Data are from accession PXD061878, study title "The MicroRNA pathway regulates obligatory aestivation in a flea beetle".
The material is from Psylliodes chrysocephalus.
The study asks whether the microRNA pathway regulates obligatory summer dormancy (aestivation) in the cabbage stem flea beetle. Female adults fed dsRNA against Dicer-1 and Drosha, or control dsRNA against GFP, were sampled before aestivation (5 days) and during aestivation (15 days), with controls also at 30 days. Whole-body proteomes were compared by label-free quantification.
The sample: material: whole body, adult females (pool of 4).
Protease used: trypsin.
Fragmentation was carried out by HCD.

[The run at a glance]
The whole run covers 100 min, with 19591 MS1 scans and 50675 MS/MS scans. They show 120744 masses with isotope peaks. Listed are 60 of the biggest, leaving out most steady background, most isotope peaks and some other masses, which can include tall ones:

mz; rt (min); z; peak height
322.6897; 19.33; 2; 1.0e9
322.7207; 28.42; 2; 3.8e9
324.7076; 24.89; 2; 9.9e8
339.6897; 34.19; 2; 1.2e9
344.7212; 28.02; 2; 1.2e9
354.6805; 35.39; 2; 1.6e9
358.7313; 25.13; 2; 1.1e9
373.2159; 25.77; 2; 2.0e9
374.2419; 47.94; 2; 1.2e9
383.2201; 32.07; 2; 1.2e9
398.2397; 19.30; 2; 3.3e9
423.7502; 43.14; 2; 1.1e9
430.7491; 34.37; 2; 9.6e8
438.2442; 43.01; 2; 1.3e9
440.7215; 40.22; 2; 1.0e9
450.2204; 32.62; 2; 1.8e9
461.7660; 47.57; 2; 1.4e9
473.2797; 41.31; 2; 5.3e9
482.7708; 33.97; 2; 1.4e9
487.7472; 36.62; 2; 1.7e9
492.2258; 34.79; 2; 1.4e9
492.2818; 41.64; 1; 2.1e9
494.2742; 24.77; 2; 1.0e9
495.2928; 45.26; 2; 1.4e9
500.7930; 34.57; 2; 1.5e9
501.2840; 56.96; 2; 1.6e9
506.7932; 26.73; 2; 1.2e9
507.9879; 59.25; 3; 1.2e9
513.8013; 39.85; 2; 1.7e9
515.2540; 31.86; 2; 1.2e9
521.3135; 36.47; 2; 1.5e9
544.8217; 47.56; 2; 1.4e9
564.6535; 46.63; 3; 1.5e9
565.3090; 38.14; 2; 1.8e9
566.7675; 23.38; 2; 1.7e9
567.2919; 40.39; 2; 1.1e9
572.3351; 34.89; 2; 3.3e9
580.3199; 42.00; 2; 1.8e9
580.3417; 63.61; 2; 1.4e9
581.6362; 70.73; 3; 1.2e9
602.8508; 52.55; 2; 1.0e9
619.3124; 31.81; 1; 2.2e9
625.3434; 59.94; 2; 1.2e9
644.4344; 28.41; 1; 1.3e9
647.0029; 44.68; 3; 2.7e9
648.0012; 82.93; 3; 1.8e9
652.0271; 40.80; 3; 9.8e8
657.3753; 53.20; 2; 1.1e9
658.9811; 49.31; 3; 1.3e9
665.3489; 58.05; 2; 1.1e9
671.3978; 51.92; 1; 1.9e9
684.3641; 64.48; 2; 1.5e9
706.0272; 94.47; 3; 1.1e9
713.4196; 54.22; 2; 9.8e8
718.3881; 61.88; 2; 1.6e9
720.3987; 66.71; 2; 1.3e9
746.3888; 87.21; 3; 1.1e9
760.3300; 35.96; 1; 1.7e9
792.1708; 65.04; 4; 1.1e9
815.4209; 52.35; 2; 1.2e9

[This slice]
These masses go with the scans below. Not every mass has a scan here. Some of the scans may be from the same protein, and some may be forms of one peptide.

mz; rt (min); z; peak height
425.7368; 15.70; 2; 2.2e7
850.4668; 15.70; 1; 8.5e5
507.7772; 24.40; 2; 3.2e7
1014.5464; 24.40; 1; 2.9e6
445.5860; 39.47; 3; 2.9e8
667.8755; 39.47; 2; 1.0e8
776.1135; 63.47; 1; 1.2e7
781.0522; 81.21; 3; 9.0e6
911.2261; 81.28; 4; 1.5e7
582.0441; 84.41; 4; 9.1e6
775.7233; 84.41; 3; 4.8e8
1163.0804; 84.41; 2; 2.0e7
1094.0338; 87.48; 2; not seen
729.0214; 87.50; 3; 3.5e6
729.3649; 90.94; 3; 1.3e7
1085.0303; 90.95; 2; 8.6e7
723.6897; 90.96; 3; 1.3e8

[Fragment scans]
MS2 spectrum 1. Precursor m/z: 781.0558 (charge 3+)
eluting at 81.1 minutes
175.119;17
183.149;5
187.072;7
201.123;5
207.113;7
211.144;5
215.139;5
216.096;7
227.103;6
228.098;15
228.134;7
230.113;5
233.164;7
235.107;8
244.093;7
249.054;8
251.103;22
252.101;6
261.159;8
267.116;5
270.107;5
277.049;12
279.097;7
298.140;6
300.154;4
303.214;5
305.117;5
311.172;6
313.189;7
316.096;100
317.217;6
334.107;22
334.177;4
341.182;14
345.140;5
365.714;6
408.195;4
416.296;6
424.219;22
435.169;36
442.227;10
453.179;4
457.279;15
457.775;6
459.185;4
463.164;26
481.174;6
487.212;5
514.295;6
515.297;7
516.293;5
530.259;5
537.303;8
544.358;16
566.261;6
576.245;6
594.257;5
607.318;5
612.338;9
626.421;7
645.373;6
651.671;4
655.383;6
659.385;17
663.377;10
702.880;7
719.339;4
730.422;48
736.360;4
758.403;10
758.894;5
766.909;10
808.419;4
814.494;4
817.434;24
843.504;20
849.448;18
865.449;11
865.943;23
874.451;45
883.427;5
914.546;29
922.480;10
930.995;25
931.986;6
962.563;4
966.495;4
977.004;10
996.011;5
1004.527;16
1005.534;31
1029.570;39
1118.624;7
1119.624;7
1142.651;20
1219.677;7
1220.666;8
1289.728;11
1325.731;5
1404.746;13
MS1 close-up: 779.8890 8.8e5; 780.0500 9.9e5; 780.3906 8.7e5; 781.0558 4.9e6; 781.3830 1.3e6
Fragment assignments:
y1	175.119
b2	187.072
internal-NT	216.096
internal-LN	228.134
internal-TQ	230.113
internal-FL-CO	233.164
internal-QD	244.093
internal-FL	261.159
b3-CH4SO	270.107
internal-LDA	300.154
y2	303.214
b3-H2O	316.096
b3	334.107
internal-TQD	345.140
y6 2+	365.714
internal-M[Oxidation]FL	408.195
y3	416.296
a4	453.179
y8 2+	457.775
internal-NTQD	459.185
b4-H2O	463.164
b4	481.174
y9 2+	515.297
b5-CH4SO	530.259
y4	544.358
a5	566.261
b5-H2O	576.245
b5	594.257
y11 2+	645.373
y5	659.385
y12 2+	702.880
y6	730.422
y13-NH3 2+	758.403
y13 2+	766.909
y14-H2O 2+	808.419
y14 2+	817.434
y7	843.504
y15-H2O 2+	865.449
y15-NH3 2+	865.943
y15 2+	874.451
y8	914.546
y16-NH3 2+	922.480
y16 2+	930.995
y17-NH3 2+	996.011
y17 2+	1004.527
y9	1029.570
y10	1142.651
y11	1289.728
y12	1404.746
Peptide: EGM[Oxidation]FLNTQDFLDAIADQLKR - 99%

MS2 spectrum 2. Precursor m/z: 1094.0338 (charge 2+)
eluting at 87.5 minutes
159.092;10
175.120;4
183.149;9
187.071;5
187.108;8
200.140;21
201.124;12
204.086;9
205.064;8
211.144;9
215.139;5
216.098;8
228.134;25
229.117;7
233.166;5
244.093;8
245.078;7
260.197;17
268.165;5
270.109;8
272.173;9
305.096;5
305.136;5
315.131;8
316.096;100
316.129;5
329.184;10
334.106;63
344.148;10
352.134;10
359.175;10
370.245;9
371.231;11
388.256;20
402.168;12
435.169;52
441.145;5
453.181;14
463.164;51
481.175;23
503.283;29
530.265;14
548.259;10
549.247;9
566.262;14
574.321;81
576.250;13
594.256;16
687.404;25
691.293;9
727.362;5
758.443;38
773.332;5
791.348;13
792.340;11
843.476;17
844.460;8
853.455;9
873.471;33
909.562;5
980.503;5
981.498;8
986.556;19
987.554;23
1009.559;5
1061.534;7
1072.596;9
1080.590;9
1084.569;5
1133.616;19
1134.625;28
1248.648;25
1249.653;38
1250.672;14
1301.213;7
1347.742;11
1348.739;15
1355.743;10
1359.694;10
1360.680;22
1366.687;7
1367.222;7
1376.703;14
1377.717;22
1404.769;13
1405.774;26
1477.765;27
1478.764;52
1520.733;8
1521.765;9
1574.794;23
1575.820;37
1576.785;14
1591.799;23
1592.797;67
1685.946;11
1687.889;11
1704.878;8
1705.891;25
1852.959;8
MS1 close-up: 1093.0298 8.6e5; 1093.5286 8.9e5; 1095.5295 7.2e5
Fragment assignments:
b2	187.071
internal-LN-CO	200.140
internal-LD-CO	201.124
internal-GM[Oxidation]	205.064
internal-NT	216.098
internal-LN	228.134
internal-LD	229.117
internal-QD	244.093
y2	260.197
b3-CH4SO	270.109
internal-ADQ	315.131
b3-H2O	316.096
internal-LNT	329.184
b3	334.106
internal-GM[Oxidation]F	352.134
y3-H2O	370.245
y3-NH3	371.231
y3	388.256
a4	453.181
b4-H2O	463.164
b4	481.175
y4	503.283
b5-CH4SO	530.265
a5	566.262
y5	574.321
b5-H2O	576.250
b5	594.256
y6	687.404
y7	758.443
b7-H2O	791.348
y8	873.471
y9	986.556
y9 isotope	987.554
y10	1133.616
y10 isotope	1134.625
y11	1248.648
y11 isotope	1249.653
y12-NH3	1359.694
y12	1376.703
y12 isotope	1377.717
y13	1477.765
y13 isotope	1478.764
y14	1591.799
y14 isotope	1592.797
y15	1704.878
y15 isotope	1705.891
Peptide: EGM[Oxidation]FLNTQDFLDAIADQLK with an M+2 precursor - 99%

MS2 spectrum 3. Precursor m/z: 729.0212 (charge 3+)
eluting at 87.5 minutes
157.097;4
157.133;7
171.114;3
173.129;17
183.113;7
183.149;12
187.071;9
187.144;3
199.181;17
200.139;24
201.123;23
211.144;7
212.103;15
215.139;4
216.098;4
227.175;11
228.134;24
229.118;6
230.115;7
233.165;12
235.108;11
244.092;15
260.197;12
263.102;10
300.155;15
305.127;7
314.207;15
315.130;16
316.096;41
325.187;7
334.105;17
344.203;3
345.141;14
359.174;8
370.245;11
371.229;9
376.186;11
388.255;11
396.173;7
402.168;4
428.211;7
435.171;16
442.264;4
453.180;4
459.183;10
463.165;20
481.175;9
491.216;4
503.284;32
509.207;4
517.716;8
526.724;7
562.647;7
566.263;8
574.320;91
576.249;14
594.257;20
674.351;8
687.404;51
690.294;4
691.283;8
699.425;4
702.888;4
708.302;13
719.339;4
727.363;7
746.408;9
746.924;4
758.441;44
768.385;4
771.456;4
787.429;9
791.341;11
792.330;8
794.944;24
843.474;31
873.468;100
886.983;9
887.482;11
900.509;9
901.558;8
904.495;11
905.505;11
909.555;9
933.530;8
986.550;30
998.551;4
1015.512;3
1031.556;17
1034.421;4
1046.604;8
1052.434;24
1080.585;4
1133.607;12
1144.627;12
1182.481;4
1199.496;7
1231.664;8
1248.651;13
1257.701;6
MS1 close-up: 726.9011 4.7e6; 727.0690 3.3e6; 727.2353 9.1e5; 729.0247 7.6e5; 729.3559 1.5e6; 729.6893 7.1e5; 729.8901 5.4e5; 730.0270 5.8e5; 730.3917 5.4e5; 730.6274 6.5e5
Relative to scan 1, this peptide measures about 156.10 Da lighter. The peaks in common include that scan's b2, b3, b4 and b5. Moved by the same mass: that scan's y3 to 260.197 (y2 here), y4 to 388.255 (y3 here), y5 to 503.284 (y4 here), y6 to 574.320 (y5 here), y7 to 687.404 (y6 here).
Fragment assignments:
b2	187.071
internal-LN-CO	200.139
internal-LD-CO	201.123
internal-TQ-H2O	212.103
internal-NT	216.098
internal-LN	228.134
internal-LD	229.118
internal-TQ	230.115
internal-DF-CO	235.108
internal-QD	244.092
y2	260.197
internal-DF	263.102
internal-LDA	300.155
internal-ADQ	315.130
b3-H2O	316.096
b3	334.105
y6 2+	344.203
internal-TQD	345.141
y3-H2O	370.245
y3-NH3	371.229
internal-DFL	376.186
y3	388.255
internal-IADQ	428.211
a4	453.180
internal-NTQD	459.183
b4-H2O	463.165
b4	481.175
internal-DFLD	491.216
y4	503.284
a5	566.263
y5	574.320
b5-H2O	576.249
b5	594.257
y6	687.404
b6-H2O	690.294
b6	708.302
y7	758.441
b7-H2O	791.341
b7-NH3	792.330
y8	873.468
y9	986.550
b9-H2O	1034.421
b9	1052.434
b10-NH3	1182.481
b10	1199.496
y11	1248.651
Peptide: EGM[Oxidation]FLNTQDFLDAIADQLK - 99%

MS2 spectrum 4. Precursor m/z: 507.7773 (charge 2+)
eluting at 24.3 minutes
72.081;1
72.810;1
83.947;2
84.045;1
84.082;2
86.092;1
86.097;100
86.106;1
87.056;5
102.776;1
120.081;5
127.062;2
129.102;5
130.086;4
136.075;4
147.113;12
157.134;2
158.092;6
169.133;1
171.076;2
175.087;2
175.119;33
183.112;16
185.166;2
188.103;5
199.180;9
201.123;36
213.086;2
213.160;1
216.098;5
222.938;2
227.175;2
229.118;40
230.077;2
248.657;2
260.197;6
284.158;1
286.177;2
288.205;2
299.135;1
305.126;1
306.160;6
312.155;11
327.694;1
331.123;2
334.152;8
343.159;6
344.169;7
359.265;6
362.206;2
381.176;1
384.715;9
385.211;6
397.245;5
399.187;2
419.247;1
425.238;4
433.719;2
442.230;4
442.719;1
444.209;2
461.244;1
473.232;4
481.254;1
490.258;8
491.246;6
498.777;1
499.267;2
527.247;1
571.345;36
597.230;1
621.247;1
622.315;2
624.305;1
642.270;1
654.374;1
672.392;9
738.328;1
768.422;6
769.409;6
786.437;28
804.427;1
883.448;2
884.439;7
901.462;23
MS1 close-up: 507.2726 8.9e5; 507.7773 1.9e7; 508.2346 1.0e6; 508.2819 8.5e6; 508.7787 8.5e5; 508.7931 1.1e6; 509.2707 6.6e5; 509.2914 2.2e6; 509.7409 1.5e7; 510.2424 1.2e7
Fragment assignments:
immonium V	72.081
immonium K-NH3	84.082
immonium L/I	86.097
immonium N	87.056
y1-H2O	129.102
y1-NH3	130.086
y1	147.113
internal-VI-CO	185.166
internal-NT-CO	188.103
a2	201.123
internal-PD	213.086
internal-VI	213.160
internal-NT	216.098
b2	229.118
internal-DN	230.077
y2	260.197
y5 2+	286.177
internal-PDV	312.155
y6-H2O 2+	327.694
internal-DNT	331.123
b3	343.159
y3	359.265
y7-H2O 2+	384.715
y7-NH3 2+	385.211
internal-PDVI	425.238
y8-H2O 2+	442.230
y8-NH3 2+	442.719
b4	444.209
precursor-H2O 2+	498.777
precursor-NH3 2+	499.267
y5	571.345
y6	672.392
b7-NH3	738.328
y7-H2O	768.422
y7-NH3	769.409
y7	786.437
y8-H2O	883.448
y8-NH3	884.439
y8	901.462
Peptide: LDNTPDVIK - 99%

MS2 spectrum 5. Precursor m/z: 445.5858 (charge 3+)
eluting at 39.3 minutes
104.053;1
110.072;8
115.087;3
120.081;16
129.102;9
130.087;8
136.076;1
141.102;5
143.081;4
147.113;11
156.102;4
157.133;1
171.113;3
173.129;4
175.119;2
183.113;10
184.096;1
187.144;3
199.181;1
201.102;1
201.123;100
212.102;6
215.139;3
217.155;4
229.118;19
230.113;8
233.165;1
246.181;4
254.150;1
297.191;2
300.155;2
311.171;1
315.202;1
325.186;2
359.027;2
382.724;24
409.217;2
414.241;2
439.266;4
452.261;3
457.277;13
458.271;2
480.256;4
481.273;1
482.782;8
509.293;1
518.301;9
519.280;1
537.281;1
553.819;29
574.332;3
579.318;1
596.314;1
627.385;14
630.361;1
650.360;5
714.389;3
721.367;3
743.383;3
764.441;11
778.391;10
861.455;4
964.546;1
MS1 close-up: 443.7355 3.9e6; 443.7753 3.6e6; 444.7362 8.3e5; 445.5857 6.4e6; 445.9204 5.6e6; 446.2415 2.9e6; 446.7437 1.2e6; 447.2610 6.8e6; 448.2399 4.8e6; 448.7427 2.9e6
Fragment assignments:
immonium H	110.072
internal-AA-CO	115.087
y1-H2O	129.102
y1-NH3	130.087
internal-AA	143.081
y1	147.113
internal-GL	171.113
a2	201.123
internal-PN	212.102
b2	229.118
internal-AAS	230.113
y2	246.181
b3	300.155
internal-PNV	311.171
internal-LPN	325.186
y7 2+	382.724
internal-ASIH	409.217
y8 2+	439.266
y4	457.277
y9 2+	482.782
y10-H2O 2+	509.293
y10 2+	518.301
y11 2+	553.819
y6	627.385
y7	764.441
Peptide: DLAASIHGLPNVK - 99%

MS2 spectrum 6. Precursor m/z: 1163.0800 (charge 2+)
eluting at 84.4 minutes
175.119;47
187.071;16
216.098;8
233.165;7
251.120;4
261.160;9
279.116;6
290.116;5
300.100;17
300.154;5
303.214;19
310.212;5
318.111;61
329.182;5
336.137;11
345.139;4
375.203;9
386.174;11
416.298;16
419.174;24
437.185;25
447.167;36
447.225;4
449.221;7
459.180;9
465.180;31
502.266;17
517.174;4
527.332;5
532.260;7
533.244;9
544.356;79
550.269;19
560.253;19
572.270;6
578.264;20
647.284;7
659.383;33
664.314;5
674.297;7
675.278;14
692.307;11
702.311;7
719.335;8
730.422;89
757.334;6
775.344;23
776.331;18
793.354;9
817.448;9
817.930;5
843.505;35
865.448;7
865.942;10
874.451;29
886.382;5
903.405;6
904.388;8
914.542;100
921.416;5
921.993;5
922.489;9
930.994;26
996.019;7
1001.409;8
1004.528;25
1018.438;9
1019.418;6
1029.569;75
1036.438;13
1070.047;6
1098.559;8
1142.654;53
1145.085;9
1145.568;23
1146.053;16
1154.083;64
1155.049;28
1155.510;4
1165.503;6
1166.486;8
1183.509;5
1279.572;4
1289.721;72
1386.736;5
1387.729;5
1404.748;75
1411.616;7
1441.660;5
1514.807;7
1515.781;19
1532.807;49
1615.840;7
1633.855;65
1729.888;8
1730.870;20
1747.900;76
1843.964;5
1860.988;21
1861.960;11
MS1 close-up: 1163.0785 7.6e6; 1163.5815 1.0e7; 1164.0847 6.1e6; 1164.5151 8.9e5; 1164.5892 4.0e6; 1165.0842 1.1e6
Compared with scan 1, the neutral mass is about 16.00 Da lighter. Recurring here: that scan's y8, y9, y10, y11, y12, y15 2+, y16 2+ and y17 2+. Shifted by that mass: that scan's b3 to 318.111, b4 to 465.180, b5 to 578.264.
Fragment assignments:
y1	175.119
b2	187.071
internal-NT	216.098
internal-FL-CO	233.165
internal-MF-CO	251.120
internal-FL	261.160
internal-MF	279.116
a3	290.116
b3-H2O	300.100
internal-LDA	300.154
y2	303.214
b3	318.111
internal-LNT	329.182
internal-GMF	336.137
internal-TQD	345.139
internal-FLN	375.203
y3	416.298
a4	437.185
b4-H2O	447.167
internal-FLDA	447.225
internal-GMFL	449.221
internal-NTQD	459.180
b4	465.180
y4-NH3	527.332
y4	544.356
a5	550.269
b5-H2O	560.253
b5	578.264
y5	659.383
a6	664.314
b6-H2O	674.297
b6-NH3	675.278
b6	692.307
y6	730.422
b7-H2O	775.344
b7-NH3	776.331
b7	793.354
y7	843.505
y15-H2O 2+	865.448
y15-NH3 2+	865.942
y15 2+	874.451
b8-H2O	903.405
b8-NH3	904.388
y8	914.542
b8	921.416
y16-H2O 2+	921.993
y16-NH3 2+	922.489
y16 2+	930.994
y17-NH3 2+	996.019
y17 2+	1004.528
b9-H2O	1018.438
b9-NH3	1019.418
y9	1029.569
b9	1036.438
y18 2+	1070.047
y19 2+	1098.559
y10	1142.654
precursor-H2O 2+	1154.083
a10	1155.510
b10-H2O	1165.503
b10-NH3	1166.486
b10	1183.509
b11-NH3	1279.572
y11	1289.721
y12-H2O	1386.736
y12-NH3	1387.729
y12	1404.748
b12	1411.616
y13-H2O	1514.807
y13-NH3	1515.781
y13	1532.807
y14-H2O	1615.840
y14	1633.855
y15-H2O	1729.888
y15-NH3	1730.870
y15	1747.900
y16-NH3	1843.964
y16	1860.988
Peptide: EGMFLNTQDFLDAIADQLKR - 99%

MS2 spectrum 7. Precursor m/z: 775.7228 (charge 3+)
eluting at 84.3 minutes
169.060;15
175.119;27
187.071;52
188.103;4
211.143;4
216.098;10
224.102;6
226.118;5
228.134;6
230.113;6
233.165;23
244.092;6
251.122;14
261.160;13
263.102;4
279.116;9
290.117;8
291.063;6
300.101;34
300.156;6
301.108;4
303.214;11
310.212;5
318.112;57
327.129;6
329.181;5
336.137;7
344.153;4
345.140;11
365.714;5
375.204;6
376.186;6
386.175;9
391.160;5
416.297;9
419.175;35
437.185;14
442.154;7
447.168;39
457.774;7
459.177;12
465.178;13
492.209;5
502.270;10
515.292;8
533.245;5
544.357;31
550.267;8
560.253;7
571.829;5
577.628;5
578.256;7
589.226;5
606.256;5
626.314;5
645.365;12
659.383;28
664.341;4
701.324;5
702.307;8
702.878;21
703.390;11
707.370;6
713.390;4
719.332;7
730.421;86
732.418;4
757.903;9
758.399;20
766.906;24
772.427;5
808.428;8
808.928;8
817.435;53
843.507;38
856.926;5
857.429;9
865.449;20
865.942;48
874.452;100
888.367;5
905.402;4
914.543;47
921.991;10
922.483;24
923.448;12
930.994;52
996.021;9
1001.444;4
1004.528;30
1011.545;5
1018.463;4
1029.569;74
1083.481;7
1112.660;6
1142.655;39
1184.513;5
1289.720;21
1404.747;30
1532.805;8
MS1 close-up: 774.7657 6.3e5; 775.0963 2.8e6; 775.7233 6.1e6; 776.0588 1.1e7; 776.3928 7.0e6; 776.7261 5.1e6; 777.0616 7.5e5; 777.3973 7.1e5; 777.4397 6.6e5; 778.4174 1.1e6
The same neutral mass as scan 6, in a different charge state and at about the same time. The peaks in common include that scan's y9, y10, y11, y12, y13, y15 2+, y16 2+ and y17 2+.
Fragment assignments:
b2-H2O	169.060
y1	175.119
b2	187.071
internal-NT-CO	188.103
internal-NT	216.098
internal-LN	228.134
internal-TQ	230.113
internal-FL-CO	233.165
internal-QD	244.092
internal-MF-CO	251.122
internal-FL	261.160
internal-DF	263.102
internal-MF	279.116
a3	290.117
b3-H2O	300.101
internal-LDA	300.156
y2	303.214
b3	318.112
internal-TQD-H2O	327.129
internal-LNT	329.181
internal-GMF	336.137
internal-TQD	345.140
y6 2+	365.714
internal-FLN	375.204
internal-DFL	376.186
internal-QDF	391.160
y3	416.297
a4	437.185
b4-H2O	447.168
y8 2+	457.774
b4	465.178
internal-TQDF	492.209
y9 2+	515.292
y4	544.357
b5-H2O	560.253
y10 2+	571.829
y11 2+	645.365
y5	659.383
y12 2+	702.878
y6-NH3	713.390
y6	730.421
y13-H2O 2+	757.903
y13-NH3 2+	758.399
y13 2+	766.906
y14-H2O 2+	808.428
y14-H2O 2+ isotope	808.928
y14 2+	817.435
y7	843.507
y15-H2O 2+	865.449
y15-NH3 2+	865.942
y15 2+	874.452
y8	914.543
y16-H2O 2+	921.991
y16-NH3 2+	922.483
y16 2+	930.994
y17-NH3 2+	996.021
y17 2+	1004.528
y9	1029.569
y10	1142.655
y11	1289.720
y12	1404.747
y13	1532.805
Peptide: EGMFLNTQDFLDAIADQLKR - 99%

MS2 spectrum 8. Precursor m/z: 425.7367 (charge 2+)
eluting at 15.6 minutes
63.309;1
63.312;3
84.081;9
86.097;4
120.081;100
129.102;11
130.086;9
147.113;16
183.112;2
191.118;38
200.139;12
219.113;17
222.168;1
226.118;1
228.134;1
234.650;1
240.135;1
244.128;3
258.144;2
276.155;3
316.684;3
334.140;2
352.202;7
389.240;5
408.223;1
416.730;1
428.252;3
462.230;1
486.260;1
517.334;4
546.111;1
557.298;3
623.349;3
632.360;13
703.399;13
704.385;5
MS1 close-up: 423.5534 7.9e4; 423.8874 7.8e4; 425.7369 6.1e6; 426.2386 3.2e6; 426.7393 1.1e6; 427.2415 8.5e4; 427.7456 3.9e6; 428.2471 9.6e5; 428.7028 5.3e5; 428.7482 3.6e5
Fragment assignments:
immonium K-NH3	84.081
immonium L/I	86.097
immonium F	120.081
y1-H2O	129.102
y1-NH3	130.086
y1	147.113
a2	191.118
b2	219.113
internal-DK	244.128
y2-H2O	258.144
y2	276.155
y5 2+	316.684
b3	334.140
y6 2+	352.202
y3	389.240
precursor-H2O 2+	416.730
internal-ADKL	428.252
b4	462.230
y4	517.334
y5	632.360
y6	703.399
Peptide: FADKLEK - 99%

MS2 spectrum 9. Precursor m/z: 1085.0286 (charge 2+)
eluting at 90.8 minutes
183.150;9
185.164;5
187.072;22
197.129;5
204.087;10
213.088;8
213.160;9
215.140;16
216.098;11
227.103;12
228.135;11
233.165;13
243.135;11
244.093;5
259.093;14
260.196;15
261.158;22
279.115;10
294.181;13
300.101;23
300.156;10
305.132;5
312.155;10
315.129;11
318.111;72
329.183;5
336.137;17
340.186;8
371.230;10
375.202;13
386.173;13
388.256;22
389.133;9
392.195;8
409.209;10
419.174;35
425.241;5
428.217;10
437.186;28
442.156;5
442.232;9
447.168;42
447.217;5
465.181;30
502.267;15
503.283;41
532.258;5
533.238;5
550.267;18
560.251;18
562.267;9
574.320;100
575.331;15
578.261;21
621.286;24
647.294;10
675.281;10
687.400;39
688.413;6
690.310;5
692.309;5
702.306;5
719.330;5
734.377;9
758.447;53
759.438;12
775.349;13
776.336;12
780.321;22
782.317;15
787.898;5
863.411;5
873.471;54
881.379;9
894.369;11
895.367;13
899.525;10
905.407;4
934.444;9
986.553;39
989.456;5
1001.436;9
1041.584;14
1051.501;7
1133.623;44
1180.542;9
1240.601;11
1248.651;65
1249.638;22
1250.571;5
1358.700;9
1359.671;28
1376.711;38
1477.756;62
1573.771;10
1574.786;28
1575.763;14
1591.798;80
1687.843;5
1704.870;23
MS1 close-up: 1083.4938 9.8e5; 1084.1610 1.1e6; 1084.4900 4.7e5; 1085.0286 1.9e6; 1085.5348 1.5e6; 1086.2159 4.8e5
Compared with scan 3, this peptide measures about 16.00 Da lighter. Shared peaks include that scan's y3, y4, y5, y6, y7, y8, y9 and y11. Moved by the same mass: scan 3's b3 to 318.111, b4 to 465.181, b5 to 578.261, b6 to 692.309.
Fragment assignments:
b2	187.072
internal-NT	216.098
internal-LN	228.135
internal-FL-CO	233.165
internal-QD	244.093
y2	260.196
internal-FL	261.158
internal-MF	279.115
b3-H2O	300.101
internal-LDA	300.156
internal-ADQ	315.129
b3	318.111
internal-LNT	329.183
internal-GMF	336.137
y3-NH3	371.230
internal-FLN	375.202
y3	388.256
internal-IADQ	428.217
a4	437.186
b4-H2O	447.168
b4	465.181
y4	503.283
a5	550.267
b5-H2O	560.251
y5	574.320
b5	578.261
b6-NH3	675.281
y6	687.400
b6	692.309
y7	758.447
b7-H2O	775.349
b7-NH3	776.336
y14-NH3 2+	787.898
y8	873.471
y9	986.553
y10	1133.623
y11	1248.651
y12-H2O	1358.700
y12-NH3	1359.671
y12	1376.711
y13	1477.756
y14-NH3	1574.786
y14	1591.798
y15-NH3	1687.843
y15	1704.870
Peptide: EGMFLNTQDFLDAIADQLK - 99%

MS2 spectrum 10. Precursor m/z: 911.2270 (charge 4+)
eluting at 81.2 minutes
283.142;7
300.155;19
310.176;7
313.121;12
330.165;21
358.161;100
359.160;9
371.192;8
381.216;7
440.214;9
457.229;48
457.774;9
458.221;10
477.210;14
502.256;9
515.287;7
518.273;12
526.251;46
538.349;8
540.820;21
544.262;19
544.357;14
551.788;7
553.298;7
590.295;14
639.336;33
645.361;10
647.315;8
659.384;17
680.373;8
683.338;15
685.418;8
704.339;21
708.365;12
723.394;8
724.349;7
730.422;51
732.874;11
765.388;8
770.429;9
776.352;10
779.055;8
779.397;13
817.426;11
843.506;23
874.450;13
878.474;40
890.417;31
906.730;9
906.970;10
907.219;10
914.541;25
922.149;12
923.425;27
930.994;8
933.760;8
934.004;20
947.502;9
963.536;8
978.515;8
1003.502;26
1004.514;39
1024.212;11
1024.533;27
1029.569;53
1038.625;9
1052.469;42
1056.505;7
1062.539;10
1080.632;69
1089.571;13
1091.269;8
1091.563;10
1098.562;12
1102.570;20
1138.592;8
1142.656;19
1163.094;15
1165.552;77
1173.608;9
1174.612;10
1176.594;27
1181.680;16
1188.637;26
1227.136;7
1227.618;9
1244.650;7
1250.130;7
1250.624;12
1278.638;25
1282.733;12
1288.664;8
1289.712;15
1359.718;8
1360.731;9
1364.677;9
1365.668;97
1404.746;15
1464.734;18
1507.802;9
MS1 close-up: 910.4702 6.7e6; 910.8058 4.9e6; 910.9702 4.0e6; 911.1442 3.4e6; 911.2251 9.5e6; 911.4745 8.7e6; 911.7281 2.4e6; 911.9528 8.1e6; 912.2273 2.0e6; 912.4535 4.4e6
Fragment assignments:
b3	300.155
b4	371.192
b5-H2O	440.214
y8 2+	457.774
b5	458.221
y9 2+	515.287
y4	544.357
b6-H2O	553.298
y11 2+	645.361
y5	659.384
a7	680.373
b7	708.365
b14 2+	723.394
y6	730.422
b8	765.388
b16 2+	817.426
y7	843.506
y15 2+	874.450
b9	878.474
precursor-NH3 4+	906.730
y8	914.541
y16 2+	930.994
b18 2+	947.502
y26 3+	978.515
b19 2+	1004.514
y27 3+	1024.212
y9	1029.569
b11	1089.571
y19 2+	1098.562
y10	1142.656
y20 2+	1163.094
b22 2+	1176.594
b12	1188.637
y21 2+	1227.136
b23 2+	1250.130
b23 2+ isotope	1250.624
y11	1289.712
y12	1404.746
Peptide: DLAASIHGLPNVKEGMFLNTQDFLDAIADQLKR with an M+1 precursor - 99%

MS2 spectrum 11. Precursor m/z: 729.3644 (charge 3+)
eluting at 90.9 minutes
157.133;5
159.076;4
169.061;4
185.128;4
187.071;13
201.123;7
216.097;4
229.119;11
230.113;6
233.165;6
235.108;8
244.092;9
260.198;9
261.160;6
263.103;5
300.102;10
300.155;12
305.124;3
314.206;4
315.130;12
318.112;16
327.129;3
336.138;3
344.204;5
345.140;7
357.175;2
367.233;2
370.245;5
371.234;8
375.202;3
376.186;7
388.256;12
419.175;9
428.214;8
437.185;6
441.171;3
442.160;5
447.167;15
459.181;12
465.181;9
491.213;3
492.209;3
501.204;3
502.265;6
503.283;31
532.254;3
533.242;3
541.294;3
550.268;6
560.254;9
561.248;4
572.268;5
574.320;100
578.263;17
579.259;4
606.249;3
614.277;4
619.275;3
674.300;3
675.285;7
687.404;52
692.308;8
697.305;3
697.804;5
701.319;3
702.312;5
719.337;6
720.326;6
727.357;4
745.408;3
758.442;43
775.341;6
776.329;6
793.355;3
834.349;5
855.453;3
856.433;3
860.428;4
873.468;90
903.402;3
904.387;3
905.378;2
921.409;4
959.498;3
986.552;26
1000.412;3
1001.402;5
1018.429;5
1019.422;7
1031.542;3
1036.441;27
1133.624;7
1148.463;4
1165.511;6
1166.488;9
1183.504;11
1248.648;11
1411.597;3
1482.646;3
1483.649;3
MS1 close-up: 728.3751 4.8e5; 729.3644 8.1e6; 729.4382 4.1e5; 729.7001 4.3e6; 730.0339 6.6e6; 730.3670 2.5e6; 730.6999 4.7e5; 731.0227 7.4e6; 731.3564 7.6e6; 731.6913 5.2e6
Fragment assignments:
internal-AI-CO	157.133
a2	159.076
b2-H2O	169.061
internal-AI	185.128
b2	187.071
internal-LD-CO	201.123
internal-NT	216.097
internal-LD	229.119
internal-TQ	230.113
internal-FL-CO	233.165
internal-DF-CO	235.108
internal-QD	244.092
y2	260.198
internal-FL	261.160
internal-DF	263.103
internal-LDA	300.155
internal-ADQ	315.130
internal-TQD-H2O	327.129
y6 2+	344.204
internal-TQD	345.140
internal-DQL	357.175
y3-H2O	370.245
y3-NH3	371.234
internal-FLN	375.202
internal-DFL	376.186
y3	388.256
internal-IADQ	428.214
internal-NTQD	459.181
internal-DFLD	491.213
internal-TQDF	492.209
y4	503.283
y5	574.320
y6	687.404
y7	758.442
y8-H2O	855.453
y8	873.468
y9	986.552
y10	1133.624
y11	1248.648
Peptide: EGM[Oxidation]FLNTQDFLDAIADQLK with an M+1 precursor - 80% / EGM[Oxidation]FLN[Deamidated]TQDFLDAIADQLK - 5%
Either deamidation, or the instrument picked a heavier isotope.

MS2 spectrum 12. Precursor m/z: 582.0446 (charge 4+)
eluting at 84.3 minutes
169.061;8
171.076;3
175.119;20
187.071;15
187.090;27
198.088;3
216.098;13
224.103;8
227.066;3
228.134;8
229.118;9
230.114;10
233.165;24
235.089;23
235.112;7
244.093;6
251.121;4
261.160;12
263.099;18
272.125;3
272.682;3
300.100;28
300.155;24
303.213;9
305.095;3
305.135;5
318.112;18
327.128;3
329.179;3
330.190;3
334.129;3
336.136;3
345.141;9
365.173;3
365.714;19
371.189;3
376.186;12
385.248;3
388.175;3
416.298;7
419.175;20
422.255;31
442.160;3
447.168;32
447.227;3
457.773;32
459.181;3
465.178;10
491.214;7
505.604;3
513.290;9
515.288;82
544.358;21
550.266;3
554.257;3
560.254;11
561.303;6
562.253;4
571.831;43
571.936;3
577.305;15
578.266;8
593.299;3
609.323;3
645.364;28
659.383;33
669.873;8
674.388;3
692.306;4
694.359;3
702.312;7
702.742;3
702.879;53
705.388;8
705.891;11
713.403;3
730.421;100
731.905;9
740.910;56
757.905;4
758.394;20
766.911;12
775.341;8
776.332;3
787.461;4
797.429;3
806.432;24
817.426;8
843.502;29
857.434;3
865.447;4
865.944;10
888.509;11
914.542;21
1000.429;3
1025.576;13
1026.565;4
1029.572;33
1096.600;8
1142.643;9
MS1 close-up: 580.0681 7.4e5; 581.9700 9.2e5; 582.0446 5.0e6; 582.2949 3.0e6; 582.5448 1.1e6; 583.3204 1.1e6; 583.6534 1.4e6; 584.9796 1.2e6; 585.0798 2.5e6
Same neutral mass as scan 7, in a different charge state and at about the same time. Recurring here: that scan's y9, y9 2+, y10, y10 2+, y11 2+, y12 2+, y13 2+ and y14 2+.
Fragment assignments:
b2-H2O	169.061
y1	175.119
b2	187.071
internal-NT-H2O	198.088
internal-NT	216.098
internal-LN	228.134
internal-LD	229.118
internal-TQ	230.114
internal-FL-CO	233.165
internal-QD	244.093
internal-FL	261.160
y4 2+	272.682
b3-H2O	300.100
internal-LDA	300.155
y2	303.213
b3	318.112
internal-TQD-H2O	327.128
internal-GMF	336.136
internal-TQD	345.141
y6 2+	365.714
internal-DAIA	371.189
internal-DFL	376.186
y3	416.298
y7 2+	422.255
b4-H2O	447.168
internal-FLDA	447.227
y8 2+	457.773
internal-NTQD	459.181
b4	465.178
internal-DFLD	491.214
y9 2+	515.288
y4	544.358
a5	550.266
b5-H2O	560.254
y10 2+	571.831
b5	578.266
y11 2+	645.364
y5	659.383
b6	692.306
y12-NH3 2+	694.359
y12 2+	702.879
y6	730.421
y13-H2O 2+	757.905
y13-NH3 2+	758.394
y13 2+	766.911
b7-H2O	775.341
b7-NH3	776.332
y14 2+	817.426
y7	843.502
y15-H2O 2+	865.447
y15-NH3 2+	865.944
y8	914.542
y9	1029.572
y10	1142.643
Peptide: EGMFLNTQDFLDAIADQLKR - 99%

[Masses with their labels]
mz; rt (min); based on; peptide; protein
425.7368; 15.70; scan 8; FADKLEK; Isocitrate dehydrogenase [NADP] (A0A9P0CM69)
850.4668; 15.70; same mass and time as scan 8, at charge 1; FADKLEK; Isocitrate dehydrogenase [NADP] (A0A9P0CM69)
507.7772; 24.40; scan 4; LDNTPDVIK; Isocitrate dehydrogenase [NADP] (A0A9P0CM69)
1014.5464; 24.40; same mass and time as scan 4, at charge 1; LDNTPDVIK; Isocitrate dehydrogenase [NADP] (A0A9P0CM69)
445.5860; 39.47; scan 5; DLAASIHGLPNVK; Isocitrate dehydrogenase [NADP] (A0A9P0CM69)
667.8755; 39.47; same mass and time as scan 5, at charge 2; DLAASIHGLPNVK; Isocitrate dehydrogenase [NADP] (A0A9P0CM69)
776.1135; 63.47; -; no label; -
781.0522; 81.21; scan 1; EGM[Oxidation]FLNTQDFLDAIADQLKR; Isocitrate dehydrogenase [NADP] (A0A9P0CM69)
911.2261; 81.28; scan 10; DLAASIHGLPNVKEGMFLNTQDFLDAIADQLKR with an M+1 precursor; Isocitrate dehydrogenase [NADP] (A0A9P0CM69)
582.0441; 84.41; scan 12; EGMFLNTQDFLDAIADQLKR; Isocitrate dehydrogenase [NADP] (A0A9P0CM69)
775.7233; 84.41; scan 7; EGMFLNTQDFLDAIADQLKR; Isocitrate dehydrogenase [NADP] (A0A9P0CM69)
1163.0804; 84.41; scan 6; EGMFLNTQDFLDAIADQLKR; Isocitrate dehydrogenase [NADP] (A0A9P0CM69)
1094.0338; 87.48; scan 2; EGM[Oxidation]FLNTQDFLDAIADQLK with an M+2 precursor; Isocitrate dehydrogenase [NADP] (A0A9P0CM69)
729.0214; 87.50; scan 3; EGM[Oxidation]FLNTQDFLDAIADQLK; Isocitrate dehydrogenase [NADP] (A0A9P0CM69)
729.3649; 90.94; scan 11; EGM[Oxidation]FLNTQDFLDAIADQLK with an M+1 precursor (uncertain); Isocitrate dehydrogenase [NADP] (A0A9P0CM69)
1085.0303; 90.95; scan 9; EGMFLNTQDFLDAIADQLK; Isocitrate dehydrogenase [NADP] (A0A9P0CM69)
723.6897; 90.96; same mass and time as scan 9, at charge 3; EGMFLNTQDFLDAIADQLK; Isocitrate dehydrogenase [NADP] (A0A9P0CM69)

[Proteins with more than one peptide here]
- Scans 1, 2, 3, 4, 5, 6, 7, 8, 9, 10, 11 and 12: 6 peptides of Isocitrate dehydrogenase [NADP] (PSYICH_LOCUS5210, A0A9P0CM69). These scans cover residues 378-393 and 407-439 of its 441 residues.